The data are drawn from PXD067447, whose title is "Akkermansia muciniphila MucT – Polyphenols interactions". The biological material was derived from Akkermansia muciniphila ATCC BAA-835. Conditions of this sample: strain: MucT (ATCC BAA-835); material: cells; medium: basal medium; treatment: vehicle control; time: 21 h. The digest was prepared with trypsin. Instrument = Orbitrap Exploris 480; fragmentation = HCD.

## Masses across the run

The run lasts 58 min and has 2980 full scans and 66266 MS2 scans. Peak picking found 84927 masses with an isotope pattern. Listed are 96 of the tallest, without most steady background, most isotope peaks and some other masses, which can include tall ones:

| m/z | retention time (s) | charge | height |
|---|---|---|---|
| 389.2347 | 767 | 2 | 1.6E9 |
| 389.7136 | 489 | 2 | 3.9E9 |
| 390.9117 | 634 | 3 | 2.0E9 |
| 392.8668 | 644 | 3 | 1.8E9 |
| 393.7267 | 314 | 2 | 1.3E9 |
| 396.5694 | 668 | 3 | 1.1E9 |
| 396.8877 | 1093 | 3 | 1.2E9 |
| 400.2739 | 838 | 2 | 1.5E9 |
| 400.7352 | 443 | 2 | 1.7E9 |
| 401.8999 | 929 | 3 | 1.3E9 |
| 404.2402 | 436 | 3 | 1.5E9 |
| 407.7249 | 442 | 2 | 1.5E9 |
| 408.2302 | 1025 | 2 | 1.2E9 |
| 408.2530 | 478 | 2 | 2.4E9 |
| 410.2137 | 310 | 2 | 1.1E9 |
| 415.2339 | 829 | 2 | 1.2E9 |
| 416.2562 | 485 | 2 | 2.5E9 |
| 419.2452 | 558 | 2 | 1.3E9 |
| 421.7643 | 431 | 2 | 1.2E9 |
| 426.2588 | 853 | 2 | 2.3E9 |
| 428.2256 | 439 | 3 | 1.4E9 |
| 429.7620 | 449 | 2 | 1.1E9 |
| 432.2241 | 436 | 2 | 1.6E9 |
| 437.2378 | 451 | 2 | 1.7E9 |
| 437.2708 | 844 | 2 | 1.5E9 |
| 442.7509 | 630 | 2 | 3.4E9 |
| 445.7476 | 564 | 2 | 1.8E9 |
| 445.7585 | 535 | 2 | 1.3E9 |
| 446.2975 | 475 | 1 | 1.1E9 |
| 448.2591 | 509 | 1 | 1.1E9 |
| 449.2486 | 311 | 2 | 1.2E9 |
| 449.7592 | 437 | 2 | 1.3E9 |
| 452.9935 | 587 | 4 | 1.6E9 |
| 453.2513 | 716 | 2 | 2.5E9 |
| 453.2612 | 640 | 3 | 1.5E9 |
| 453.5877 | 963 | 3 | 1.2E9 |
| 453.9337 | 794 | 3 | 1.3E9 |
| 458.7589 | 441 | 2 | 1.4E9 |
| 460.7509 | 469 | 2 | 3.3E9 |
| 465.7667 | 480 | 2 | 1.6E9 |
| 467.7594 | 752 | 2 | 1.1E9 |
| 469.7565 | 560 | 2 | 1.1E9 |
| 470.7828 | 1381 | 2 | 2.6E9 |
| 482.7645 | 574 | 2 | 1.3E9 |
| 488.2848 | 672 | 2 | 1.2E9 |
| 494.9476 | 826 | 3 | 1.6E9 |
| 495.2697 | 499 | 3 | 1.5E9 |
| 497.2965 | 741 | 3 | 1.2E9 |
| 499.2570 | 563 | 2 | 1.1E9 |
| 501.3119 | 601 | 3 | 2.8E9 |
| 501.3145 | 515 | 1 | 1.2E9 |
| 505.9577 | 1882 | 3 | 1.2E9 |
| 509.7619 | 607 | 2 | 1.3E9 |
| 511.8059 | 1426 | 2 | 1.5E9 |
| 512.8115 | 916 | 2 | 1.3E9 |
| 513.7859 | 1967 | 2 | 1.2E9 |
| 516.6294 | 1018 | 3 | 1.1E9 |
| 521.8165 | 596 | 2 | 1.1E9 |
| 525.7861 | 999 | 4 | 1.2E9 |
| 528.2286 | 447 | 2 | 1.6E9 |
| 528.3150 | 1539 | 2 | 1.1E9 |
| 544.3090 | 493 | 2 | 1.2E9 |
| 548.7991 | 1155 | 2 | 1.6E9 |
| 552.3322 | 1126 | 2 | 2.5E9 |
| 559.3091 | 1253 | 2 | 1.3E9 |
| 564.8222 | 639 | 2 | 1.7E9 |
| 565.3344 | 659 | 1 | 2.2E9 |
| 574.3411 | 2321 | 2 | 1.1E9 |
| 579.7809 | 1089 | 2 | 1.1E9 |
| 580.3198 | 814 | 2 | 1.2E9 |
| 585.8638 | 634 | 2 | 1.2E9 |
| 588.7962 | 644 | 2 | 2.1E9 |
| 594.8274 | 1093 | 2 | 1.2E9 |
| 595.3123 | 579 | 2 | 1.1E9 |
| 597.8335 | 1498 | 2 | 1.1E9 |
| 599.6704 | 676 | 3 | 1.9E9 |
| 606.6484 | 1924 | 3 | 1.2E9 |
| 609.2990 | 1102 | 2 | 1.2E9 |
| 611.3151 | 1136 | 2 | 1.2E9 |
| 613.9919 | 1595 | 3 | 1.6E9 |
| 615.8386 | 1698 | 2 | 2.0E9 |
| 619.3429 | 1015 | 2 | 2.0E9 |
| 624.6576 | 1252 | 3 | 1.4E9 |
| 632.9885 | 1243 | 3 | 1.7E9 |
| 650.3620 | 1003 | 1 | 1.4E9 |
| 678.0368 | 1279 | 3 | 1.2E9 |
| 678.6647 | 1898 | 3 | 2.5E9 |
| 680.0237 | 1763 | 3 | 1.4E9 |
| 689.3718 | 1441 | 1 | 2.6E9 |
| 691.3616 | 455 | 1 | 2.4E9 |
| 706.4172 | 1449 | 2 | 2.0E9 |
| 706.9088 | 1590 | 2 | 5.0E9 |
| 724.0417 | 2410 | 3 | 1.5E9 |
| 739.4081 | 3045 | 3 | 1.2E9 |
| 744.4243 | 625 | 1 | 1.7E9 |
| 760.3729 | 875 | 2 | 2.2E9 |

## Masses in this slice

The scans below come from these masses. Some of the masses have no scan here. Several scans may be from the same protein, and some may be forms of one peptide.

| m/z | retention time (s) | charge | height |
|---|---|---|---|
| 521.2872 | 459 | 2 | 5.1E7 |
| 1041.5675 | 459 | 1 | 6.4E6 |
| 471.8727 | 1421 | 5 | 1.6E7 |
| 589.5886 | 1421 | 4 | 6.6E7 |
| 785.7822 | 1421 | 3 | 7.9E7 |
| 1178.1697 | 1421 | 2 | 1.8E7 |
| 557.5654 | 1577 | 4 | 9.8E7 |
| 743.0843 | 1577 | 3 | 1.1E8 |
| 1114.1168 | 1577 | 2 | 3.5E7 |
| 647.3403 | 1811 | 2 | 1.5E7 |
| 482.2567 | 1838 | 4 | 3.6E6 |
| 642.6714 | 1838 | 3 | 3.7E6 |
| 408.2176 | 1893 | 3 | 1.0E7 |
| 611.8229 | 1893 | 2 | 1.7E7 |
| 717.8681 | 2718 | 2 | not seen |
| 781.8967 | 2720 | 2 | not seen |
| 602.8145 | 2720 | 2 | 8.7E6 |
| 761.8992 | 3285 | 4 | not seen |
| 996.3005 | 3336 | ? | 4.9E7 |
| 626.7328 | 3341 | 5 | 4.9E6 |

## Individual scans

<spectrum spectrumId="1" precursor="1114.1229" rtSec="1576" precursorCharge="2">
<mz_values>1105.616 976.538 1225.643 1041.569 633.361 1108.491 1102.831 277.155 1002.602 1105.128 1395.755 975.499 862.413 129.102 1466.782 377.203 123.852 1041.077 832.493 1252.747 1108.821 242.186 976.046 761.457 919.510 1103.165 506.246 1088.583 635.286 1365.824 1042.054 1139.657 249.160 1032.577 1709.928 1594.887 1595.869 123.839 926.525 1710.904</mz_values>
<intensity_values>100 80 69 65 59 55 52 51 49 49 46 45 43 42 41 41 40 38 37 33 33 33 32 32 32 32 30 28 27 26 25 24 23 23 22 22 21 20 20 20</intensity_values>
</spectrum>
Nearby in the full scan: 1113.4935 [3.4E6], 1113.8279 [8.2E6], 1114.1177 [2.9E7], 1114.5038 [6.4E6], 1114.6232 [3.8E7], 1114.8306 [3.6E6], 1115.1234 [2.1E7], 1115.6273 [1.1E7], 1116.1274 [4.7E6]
What each peak is:
- 377.203: y3
- 506.246: y4
- 635.286: y5
- 862.413: y7
- 975.499: y8
- 1088.583: y9
- 1225.643: y10
- 1395.755: y12
- 1466.782: y13
- 1594.887: y14
- 1709.928: y15
- 919.510: y16++
- 976.046: y17++
- 1032.577: y18++
- 277.155: b2
- 633.361: b5
- 761.457: b6
- 832.493: b7
- 1002.602: b9
- 1139.657: b10
- 1252.747: b11
- 1365.824: b12
- 976.538: b17++
- 1041.077: b18++
- 129.102: y1-H2O
- 249.160: a2
- 1105.128: precursor-H2O++
- 1105.616: precursor-NH3++
- 242.186: LK internal
- 1041.569: b18++ M+1
Interpretation: YLLKDKAGIHIINLEETEK [0.99]
From: Small ribosomal subunit protein uS2 (rpsB, B2UPX6)

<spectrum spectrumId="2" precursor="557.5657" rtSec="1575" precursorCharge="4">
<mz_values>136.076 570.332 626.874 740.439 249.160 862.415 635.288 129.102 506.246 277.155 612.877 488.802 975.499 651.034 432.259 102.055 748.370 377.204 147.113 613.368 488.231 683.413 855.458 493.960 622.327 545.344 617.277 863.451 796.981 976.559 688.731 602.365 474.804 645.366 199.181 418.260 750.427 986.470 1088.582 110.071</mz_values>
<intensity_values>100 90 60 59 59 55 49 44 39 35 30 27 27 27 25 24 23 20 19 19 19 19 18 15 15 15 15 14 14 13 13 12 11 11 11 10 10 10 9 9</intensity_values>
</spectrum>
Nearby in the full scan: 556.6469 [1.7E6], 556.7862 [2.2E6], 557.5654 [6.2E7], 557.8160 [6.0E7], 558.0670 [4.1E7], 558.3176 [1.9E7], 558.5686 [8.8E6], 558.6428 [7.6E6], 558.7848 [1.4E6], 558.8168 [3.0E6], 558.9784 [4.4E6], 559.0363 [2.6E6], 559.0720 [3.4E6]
Same neutral mass as scan 1, in a different charge state and at about the same time. The peaks in common include that scan's b2, y3, y4, y5, y7, y8 and y9.
What each peak is:
- 147.113: y1
- 377.204: y3
- 506.246: y4
- 635.288: y5
- 748.370: y6
- 862.415: y7
- 975.499: y8
- 1088.582: y9
- 855.458: y15++
- 651.034: y17+++
- 688.731: y18+++
- 277.155: b2
- 570.332: b10++
- 626.874: b11++
- 683.413: b12++
- 740.439: b13++
- 493.960: b13+++
- 796.981: b14++
- 129.102: y1-H2O
- 488.231: y4-H2O
- 617.277: y5-H2O
- 249.160: a2
- 102.055: immonium E
- 110.071: immonium H
- 136.076: immonium Y
Interpretation: YLLKDKAGIHIINLEETEK [0.99]
From: Small ribosomal subunit protein uS2 (rpsB, B2UPX6)

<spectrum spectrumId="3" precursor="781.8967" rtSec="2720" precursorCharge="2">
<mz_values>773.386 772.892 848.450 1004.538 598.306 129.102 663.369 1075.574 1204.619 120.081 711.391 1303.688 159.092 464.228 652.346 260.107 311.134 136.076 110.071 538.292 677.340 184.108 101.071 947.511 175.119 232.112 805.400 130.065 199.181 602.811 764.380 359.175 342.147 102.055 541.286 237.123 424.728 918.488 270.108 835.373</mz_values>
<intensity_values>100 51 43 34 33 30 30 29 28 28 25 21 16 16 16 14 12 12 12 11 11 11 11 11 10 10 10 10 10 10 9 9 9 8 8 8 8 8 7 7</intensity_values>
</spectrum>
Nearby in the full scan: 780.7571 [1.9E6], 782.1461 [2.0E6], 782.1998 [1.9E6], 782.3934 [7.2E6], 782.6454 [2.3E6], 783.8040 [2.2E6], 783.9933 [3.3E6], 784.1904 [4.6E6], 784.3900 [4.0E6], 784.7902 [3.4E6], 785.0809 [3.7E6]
What each peak is:
- 175.119: y1
- 541.286: y4
- 598.306: y5
- 711.391: y6
- 848.450: y7
- 424.728: y7++
- 947.511: y8
- 1004.538: y9
- 1075.574: y10
- 538.292: y10++
- 1204.619: y11
- 602.811: y11++
- 1303.688: y12
- 652.346: y12++
- 260.107: b2
- 359.175: b3
- 342.147: b3-NH3
- 835.373: b8-NH3
- 101.071: a1
- 232.112: a2
- 772.892: precursor-H2O++
- 773.386: precursor-NH3++
- 102.055: immonium E
- 110.071: immonium H
Interpretation: QMVEAGVHLGHQTR [0.99]
From: Small ribosomal subunit protein uS2 (rpsB, B2UPX6)

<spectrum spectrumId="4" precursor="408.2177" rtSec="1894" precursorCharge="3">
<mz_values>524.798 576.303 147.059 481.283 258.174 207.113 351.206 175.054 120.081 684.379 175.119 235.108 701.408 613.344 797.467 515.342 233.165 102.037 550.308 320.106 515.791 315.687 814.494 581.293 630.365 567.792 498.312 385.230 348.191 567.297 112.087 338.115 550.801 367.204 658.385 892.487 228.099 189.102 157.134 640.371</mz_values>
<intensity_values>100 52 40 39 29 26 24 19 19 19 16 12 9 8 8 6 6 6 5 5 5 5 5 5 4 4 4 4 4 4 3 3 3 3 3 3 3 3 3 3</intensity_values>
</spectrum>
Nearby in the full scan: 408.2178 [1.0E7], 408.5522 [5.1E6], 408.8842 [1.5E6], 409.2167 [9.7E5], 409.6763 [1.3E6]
What each peak is:
- 175.119: y1
- 515.342: y4
- 258.174: y4++
- 630.365: y5
- 315.687: y5++
- 701.408: y6
- 351.206: y6++
- 814.494: y7
- 481.283: y8++
- 524.798: y9++
- 576.303: y10++
- 175.054: b2
- 385.230: y3-NH3
- 498.312: y4-NH3
- 613.344: y5-NH3
- 684.379: y6-NH3
- 797.467: y7-NH3
- 515.791: y9-H2O++
- 567.297: y10-H2O++
- 567.792: y10-NH3++
- 147.059: a2
- 207.113: SF-CO internal
- 235.108: SF internal
- 320.106: CSF-H2O internal
- 338.115: CSF internal
- 348.191: SFL internal
- 112.087: immonium R-NH3
- 120.081: immonium F
Interpretation: ACSFLADLARR [0.99]
From: Small ribosomal subunit protein uS2 (rpsB, B2UPX6)

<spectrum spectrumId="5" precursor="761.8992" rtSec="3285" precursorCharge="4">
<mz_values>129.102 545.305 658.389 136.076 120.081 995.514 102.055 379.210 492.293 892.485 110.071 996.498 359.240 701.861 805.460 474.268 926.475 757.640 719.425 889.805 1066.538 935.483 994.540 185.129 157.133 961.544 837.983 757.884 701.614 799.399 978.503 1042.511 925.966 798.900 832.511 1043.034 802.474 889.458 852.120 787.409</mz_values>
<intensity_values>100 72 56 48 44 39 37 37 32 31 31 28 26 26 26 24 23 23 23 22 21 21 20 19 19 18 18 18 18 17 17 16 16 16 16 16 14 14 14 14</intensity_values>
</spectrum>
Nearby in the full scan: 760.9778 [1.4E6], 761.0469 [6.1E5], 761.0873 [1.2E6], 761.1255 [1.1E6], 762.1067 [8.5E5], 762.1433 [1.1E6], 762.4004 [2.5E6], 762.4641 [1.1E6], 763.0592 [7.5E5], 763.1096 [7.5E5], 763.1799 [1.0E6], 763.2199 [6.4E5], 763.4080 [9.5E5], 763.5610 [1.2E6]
What each peak is:
- 359.240: y3
- 474.268: y4
- 545.305: y5
- 658.389: y6
- 805.460: y7
- 892.485: y8
- 1066.538: y10
- 798.900: y14++
- 1042.511: y18++
- 889.458: y23+++
- 701.614: y24++++
- 379.210: b4
- 492.293: b5
- 719.425: b7
- 832.511: b8
- 961.544: b9
- 925.966: b16++
- 757.640: precursor-NH3++++
- 157.133: LA-CO internal
- 185.129: LA internal
- 102.055: immonium E
- 110.071: immonium H
- 120.081: immonium F
- 701.861: y24++++ M+1
- 799.399: y14++ M+1
- 926.475: b16++ M+1
Interpretation: AGIHIINLEETEKC(pam)LDKACSFLADLAR [0.70]
From: Small ribosomal subunit protein uS2 (rpsB, B2UPX6), if the peptide is right

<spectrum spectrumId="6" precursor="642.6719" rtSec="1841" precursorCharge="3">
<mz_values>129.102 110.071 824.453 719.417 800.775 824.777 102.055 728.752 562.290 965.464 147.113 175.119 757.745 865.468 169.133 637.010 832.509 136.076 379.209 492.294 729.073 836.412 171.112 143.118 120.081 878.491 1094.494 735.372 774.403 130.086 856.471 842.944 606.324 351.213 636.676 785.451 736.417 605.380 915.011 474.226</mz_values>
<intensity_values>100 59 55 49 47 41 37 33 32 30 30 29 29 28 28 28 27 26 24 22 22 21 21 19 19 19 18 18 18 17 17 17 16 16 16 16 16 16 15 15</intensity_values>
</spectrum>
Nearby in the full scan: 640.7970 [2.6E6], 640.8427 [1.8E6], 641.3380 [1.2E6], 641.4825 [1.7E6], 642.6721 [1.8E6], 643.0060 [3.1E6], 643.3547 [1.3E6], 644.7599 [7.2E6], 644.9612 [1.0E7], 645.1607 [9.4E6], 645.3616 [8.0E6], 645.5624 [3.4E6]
What each peak is:
- 147.113: y1
- 606.324: y5
- 735.372: y6
- 836.412: y7
- 965.464: y8
- 1094.494: y9
- 774.403: y13++
- 842.944: y14++
- 562.290: y14+++
- 379.209: b4
- 492.294: b5
- 605.380: b6
- 719.417: b7
- 832.509: b8
- 129.102: y1-H2O
- 130.086: y1-NH3
- 474.226: y8-H2O++
- 351.213: b7-H2O++
- 636.676: precursor-H2O+++
- 102.055: immonium E
- 110.071: immonium H
- 637.010: precursor-H2O+++ M+1
Interpretation: AGIHIINLEETEKCLDK [0.99]
From: Small ribosomal subunit protein uS2 (rpsB, B2UPX6)

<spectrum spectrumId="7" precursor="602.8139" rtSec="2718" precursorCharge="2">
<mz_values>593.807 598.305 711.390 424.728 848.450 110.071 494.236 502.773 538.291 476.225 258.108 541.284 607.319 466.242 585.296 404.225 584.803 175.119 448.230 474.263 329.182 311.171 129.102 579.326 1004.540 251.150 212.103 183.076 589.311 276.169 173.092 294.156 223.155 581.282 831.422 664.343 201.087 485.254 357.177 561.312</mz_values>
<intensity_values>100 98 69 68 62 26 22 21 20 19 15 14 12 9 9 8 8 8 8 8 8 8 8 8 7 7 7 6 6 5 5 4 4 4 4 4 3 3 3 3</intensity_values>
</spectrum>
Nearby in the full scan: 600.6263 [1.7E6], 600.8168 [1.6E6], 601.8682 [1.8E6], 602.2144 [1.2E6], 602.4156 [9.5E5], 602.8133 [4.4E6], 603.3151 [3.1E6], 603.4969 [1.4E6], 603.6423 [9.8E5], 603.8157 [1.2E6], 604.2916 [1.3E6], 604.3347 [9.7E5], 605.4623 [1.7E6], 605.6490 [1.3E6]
Compared with scan 3, this peptide measures about 358.17 Da lighter. Recurring here: that scan's y1, y4, y5, y6, y7, y7++, y9 and y10++.
What each peak is:
- 175.119: y1
- 276.169: y2
- 404.225: y3
- 541.284: y4
- 598.305: y5
- 711.390: y6
- 848.450: y7
- 424.728: y7++
- 474.263: y8++
- 1004.540: y9
- 502.773: y9++
- 538.291: y10++
- 201.087: b2
- 258.108: b3
- 357.177: b4
- 494.236: b5
- 607.319: b6
- 664.343: b7
- 581.282: y5-NH3
- 831.422: y7-NH3
- 183.076: b2-H2O
- 476.225: b5-H2O
- 589.311: b6-H2O
- 173.092: a2
- 329.182: a4
- 466.242: a5
- 579.326: a6
- 593.807: precursor-H2O++
- 223.155: HL-CO internal
- 251.150: HL internal
- 294.156: GVH internal
- 110.071: immonium H
Interpretation: EAGVHLGHQTR [0.99]
From: Small ribosomal subunit protein uS2 (rpsB, B2UPX6)

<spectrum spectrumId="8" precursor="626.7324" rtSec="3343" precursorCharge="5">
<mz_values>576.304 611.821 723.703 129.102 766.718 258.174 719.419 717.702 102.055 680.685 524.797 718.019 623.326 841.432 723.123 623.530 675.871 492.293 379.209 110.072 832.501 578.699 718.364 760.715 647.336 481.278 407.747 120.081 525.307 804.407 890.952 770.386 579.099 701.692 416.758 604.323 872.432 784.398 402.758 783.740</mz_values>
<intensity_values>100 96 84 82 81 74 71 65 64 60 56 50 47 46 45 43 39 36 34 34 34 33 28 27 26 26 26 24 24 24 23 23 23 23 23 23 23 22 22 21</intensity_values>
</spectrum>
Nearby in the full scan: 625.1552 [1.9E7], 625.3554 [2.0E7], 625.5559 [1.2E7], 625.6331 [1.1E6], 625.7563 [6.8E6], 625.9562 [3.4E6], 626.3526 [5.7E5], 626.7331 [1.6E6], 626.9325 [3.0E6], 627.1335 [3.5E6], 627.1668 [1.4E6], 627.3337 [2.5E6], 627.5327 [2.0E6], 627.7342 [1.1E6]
Compared with scan 6, the neutral mass is about 1203.63 Da heavier. Recurring here: scan 6's b4, b5, b7 and b8.
What each peak is:
- 258.174: y4++
- 407.747: y7++
- 524.797: y9++
- 576.304: y10++
- 611.821: y11++
- 675.871: y12++
- 841.432: y15++
- 680.685: y18+++
- 766.718: y20+++
- 804.407: y21+++
- 379.209: b4
- 492.293: b5
- 719.419: b7
- 832.501: b8
- 416.758: b8++
- 481.278: b9++
- 723.703: b20+++
- 872.432: b24+++
- 623.326: precursor-NH3^5
- 102.055: immonium E
- 110.072: immonium H
- 120.081: immonium F
- 623.530: precursor-NH3^5 M+1
Interpretation: AGIHIINLEETEKCLDKACSFLADLARR [0.99]
From: Small ribosomal subunit protein uS2 (rpsB, B2UPX6)

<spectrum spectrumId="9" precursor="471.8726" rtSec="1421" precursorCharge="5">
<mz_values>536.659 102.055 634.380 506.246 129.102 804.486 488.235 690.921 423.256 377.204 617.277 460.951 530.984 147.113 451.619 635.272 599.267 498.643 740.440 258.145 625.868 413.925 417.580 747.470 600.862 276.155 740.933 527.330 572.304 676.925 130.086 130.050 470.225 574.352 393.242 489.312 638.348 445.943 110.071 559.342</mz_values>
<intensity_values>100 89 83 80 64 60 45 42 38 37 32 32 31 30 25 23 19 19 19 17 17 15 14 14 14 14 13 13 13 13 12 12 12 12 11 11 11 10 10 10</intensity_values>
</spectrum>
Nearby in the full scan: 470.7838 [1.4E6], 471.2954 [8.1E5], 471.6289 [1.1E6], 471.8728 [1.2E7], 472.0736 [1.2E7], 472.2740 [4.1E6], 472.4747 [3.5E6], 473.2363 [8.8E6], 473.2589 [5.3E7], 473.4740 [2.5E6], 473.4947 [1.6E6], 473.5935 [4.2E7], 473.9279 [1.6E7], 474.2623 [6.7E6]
Compared with scan 2, this peptide measures about 128.09 Da heavier. The peaks in common include scan 2's y1, y3 and y4. Moved by the same mass, divided by the ion's charge: that scan's b10++ to 634.380 (b11++ here), b11++ to 690.921 (b12++ here), b12++ to 747.470 (b13++ here), b13++ to 804.486 (b14++ here), b13+++ to 536.659 (b14+++ here).
What each peak is:
- 147.113: y1
- 276.155: y2
- 377.204: y3
- 506.246: y4
- 634.380: b11++
- 423.256: b11+++
- 690.921: b12++
- 460.951: b12+++
- 747.470: b13++
- 498.643: b13+++
- 804.486: b14++
- 536.659: b14+++
- 574.352: b15+++
- 129.102: y1-H2O
- 130.086: y1-NH3
- 258.145: y2-H2O
- 488.235: y4-H2O
- 617.277: y5-H2O
- 625.868: b11-NH3++
- 102.055: immonium E
- 110.071: immonium H
Interpretation: KYLLKDKAGIHIINLEETEK [0.90]
From: Small ribosomal subunit protein uS2 (rpsB, B2UPX6)

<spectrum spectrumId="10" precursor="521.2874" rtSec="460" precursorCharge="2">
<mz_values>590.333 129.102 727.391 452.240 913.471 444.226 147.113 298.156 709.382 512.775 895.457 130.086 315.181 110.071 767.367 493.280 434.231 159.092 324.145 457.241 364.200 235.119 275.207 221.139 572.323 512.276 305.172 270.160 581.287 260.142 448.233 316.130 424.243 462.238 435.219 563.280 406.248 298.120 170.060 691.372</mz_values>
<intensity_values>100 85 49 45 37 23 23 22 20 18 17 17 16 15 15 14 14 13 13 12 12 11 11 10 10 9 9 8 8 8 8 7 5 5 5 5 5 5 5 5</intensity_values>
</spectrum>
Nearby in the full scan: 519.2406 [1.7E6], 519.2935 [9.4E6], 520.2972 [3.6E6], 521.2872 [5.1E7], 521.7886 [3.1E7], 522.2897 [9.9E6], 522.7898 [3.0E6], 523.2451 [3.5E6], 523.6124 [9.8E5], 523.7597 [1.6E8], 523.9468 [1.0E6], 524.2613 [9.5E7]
What each peak is:
- 147.113: y1
- 275.207: y2
- 406.248: y3
- 493.280: y4
- 590.333: y5
- 727.391: y6
- 364.200: y6++
- 913.471: y7
- 457.241: y7++
- 315.181: b2
- 452.240: b3
- 767.367: b6
- 895.457: b7
- 448.233: b7++
- 129.102: y1-H2O
- 130.086: y1-NH3
- 572.323: y5-H2O
- 709.382: y6-H2O
- 298.156: b2-NH3
- 434.231: b3-H2O
- 424.243: a3
- 512.276: precursor-H2O++
- 512.775: precursor-NH3++
- 235.119: HP internal
- 260.142: MK internal
- 298.120: PSM-H2O internal
- 316.130: PSM internal
- 324.145: WH internal
- 444.226: PSMK internal
- 110.071: immonium H
- 159.092: immonium W
Interpretation: KWHPSMKK [0.99]
From: Small ribosomal subunit protein uS2 (rpsB, B2UPX6)

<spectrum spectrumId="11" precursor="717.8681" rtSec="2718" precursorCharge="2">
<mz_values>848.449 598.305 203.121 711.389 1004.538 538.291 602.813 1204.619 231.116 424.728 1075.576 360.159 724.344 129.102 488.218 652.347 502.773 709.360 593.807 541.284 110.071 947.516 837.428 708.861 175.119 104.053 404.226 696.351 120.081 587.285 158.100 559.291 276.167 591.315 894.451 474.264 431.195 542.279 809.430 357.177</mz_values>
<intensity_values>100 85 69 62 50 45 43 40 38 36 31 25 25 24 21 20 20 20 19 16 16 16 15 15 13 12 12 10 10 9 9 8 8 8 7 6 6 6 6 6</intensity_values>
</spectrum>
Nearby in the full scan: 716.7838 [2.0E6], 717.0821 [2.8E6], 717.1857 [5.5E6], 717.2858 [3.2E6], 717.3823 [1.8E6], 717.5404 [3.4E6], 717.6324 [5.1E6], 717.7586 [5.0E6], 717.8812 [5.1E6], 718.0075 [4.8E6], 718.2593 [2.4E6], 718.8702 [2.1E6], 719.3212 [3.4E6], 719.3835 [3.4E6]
Compared with scan 3, the neutral mass is about 128.06 Da lighter. The peaks in common include that scan's y7++, y8, y9, y10, y10++, y11, y11++ and y12++. Shifted by that mass: scan 3's b3 to 231.116 (b2 here).
What each peak is:
- 175.119: y1
- 276.167: y2
- 404.226: y3
- 541.284: y4
- 598.305: y5
- 711.389: y6
- 848.449: y7
- 424.728: y7++
- 947.516: y8
- 474.264: y8++
- 1004.538: y9
- 502.773: y9++
- 1075.576: y10
- 538.291: y10++
- 1204.619: y11
- 602.813: y11++
- 652.347: y12++
- 231.116: b2
- 360.159: b3
- 431.195: b4
- 488.218: b5
- 587.285: b6
- 724.344: b7
- 837.428: b8
- 894.451: b9
- 593.807: y11-H2O++
- 203.121: a2
- 559.291: a6
- 696.351: a7
- 809.430: a8
- 708.861: precursor-H2O++
- 709.360: precursor-NH3++
- 357.177: VEAG internal
- 104.053: immonium M
- 110.071: immonium H
Interpretation: MVEAGVHLGHQTR [0.99]
From: Small ribosomal subunit protein uS2 (rpsB, B2UPX6)

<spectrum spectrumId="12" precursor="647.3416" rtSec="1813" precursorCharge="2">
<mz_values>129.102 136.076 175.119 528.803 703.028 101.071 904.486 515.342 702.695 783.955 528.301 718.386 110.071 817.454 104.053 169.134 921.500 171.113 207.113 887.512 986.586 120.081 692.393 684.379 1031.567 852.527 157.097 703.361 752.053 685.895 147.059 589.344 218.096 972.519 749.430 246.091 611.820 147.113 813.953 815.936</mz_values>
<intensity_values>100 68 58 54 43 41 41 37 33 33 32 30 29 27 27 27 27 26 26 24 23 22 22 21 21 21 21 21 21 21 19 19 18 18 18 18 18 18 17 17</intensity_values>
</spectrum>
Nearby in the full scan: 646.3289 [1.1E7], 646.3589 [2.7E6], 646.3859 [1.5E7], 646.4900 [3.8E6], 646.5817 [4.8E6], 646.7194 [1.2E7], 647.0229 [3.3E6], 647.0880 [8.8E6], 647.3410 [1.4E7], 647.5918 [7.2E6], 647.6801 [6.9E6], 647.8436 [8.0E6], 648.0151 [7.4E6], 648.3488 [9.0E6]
What each peak is:
- 175.119: y1
- 515.342: y4
- 611.820: y10++
- 246.091: b2
- 684.379: y6-NH3
- 1031.567: y9-NH3
- 218.096: a2
- 120.081: immonium F
Interpretation: AC(pam)SFLADLARR [0.40]
From: Small ribosomal subunit protein uS2 (rpsB, B2UPX6), if the peptide is right

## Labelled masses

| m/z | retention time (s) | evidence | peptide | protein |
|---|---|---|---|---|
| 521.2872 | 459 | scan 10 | KWHPSMKK | rpsB |
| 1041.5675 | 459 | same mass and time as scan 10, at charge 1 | KWHPSMKK | rpsB |
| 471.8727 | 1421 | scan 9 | KYLLKDKAGIHIINLEETEK | rpsB |
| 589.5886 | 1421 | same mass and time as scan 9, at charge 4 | KYLLKDKAGIHIINLEETEK | rpsB |
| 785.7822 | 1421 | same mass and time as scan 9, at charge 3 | KYLLKDKAGIHIINLEETEK | rpsB |
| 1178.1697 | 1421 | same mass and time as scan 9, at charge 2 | KYLLKDKAGIHIINLEETEK | rpsB |
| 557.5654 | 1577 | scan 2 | YLLKDKAGIHIINLEETEK | rpsB |
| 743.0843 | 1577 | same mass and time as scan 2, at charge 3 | YLLKDKAGIHIINLEETEK | rpsB |
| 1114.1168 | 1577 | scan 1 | YLLKDKAGIHIINLEETEK | rpsB |
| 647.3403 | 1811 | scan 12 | AC(pam)SFLADLARR (only a guess) | rpsB, if the peptide is right |
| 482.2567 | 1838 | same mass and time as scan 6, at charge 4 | AGIHIINLEETEKCLDK | rpsB |
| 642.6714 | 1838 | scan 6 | AGIHIINLEETEKCLDK | rpsB |
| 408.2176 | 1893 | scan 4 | ACSFLADLARR | rpsB |
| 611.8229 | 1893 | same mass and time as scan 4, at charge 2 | ACSFLADLARR | rpsB |
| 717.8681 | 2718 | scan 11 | MVEAGVHLGHQTR | rpsB |
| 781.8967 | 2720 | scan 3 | QMVEAGVHLGHQTR | rpsB |
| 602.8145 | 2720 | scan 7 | EAGVHLGHQTR | rpsB |
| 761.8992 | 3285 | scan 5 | AGIHIINLEETEKC(pam)LDKACSFLADLAR (uncertain) | rpsB, if the peptide is right |
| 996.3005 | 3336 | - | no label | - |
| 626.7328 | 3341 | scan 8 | AGIHIINLEETEKCLDKACSFLADLARR | rpsB |

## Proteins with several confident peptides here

- Scans 1, 2, 3, 4, 6, 7, 8, 9, 10 and 11: 9 peptides of Small ribosomal subunit protein uS2 (rpsB, B2UPX6). These scans cover residues 8-63 of its 231 residues. Scans 5 and 12 may belong here too.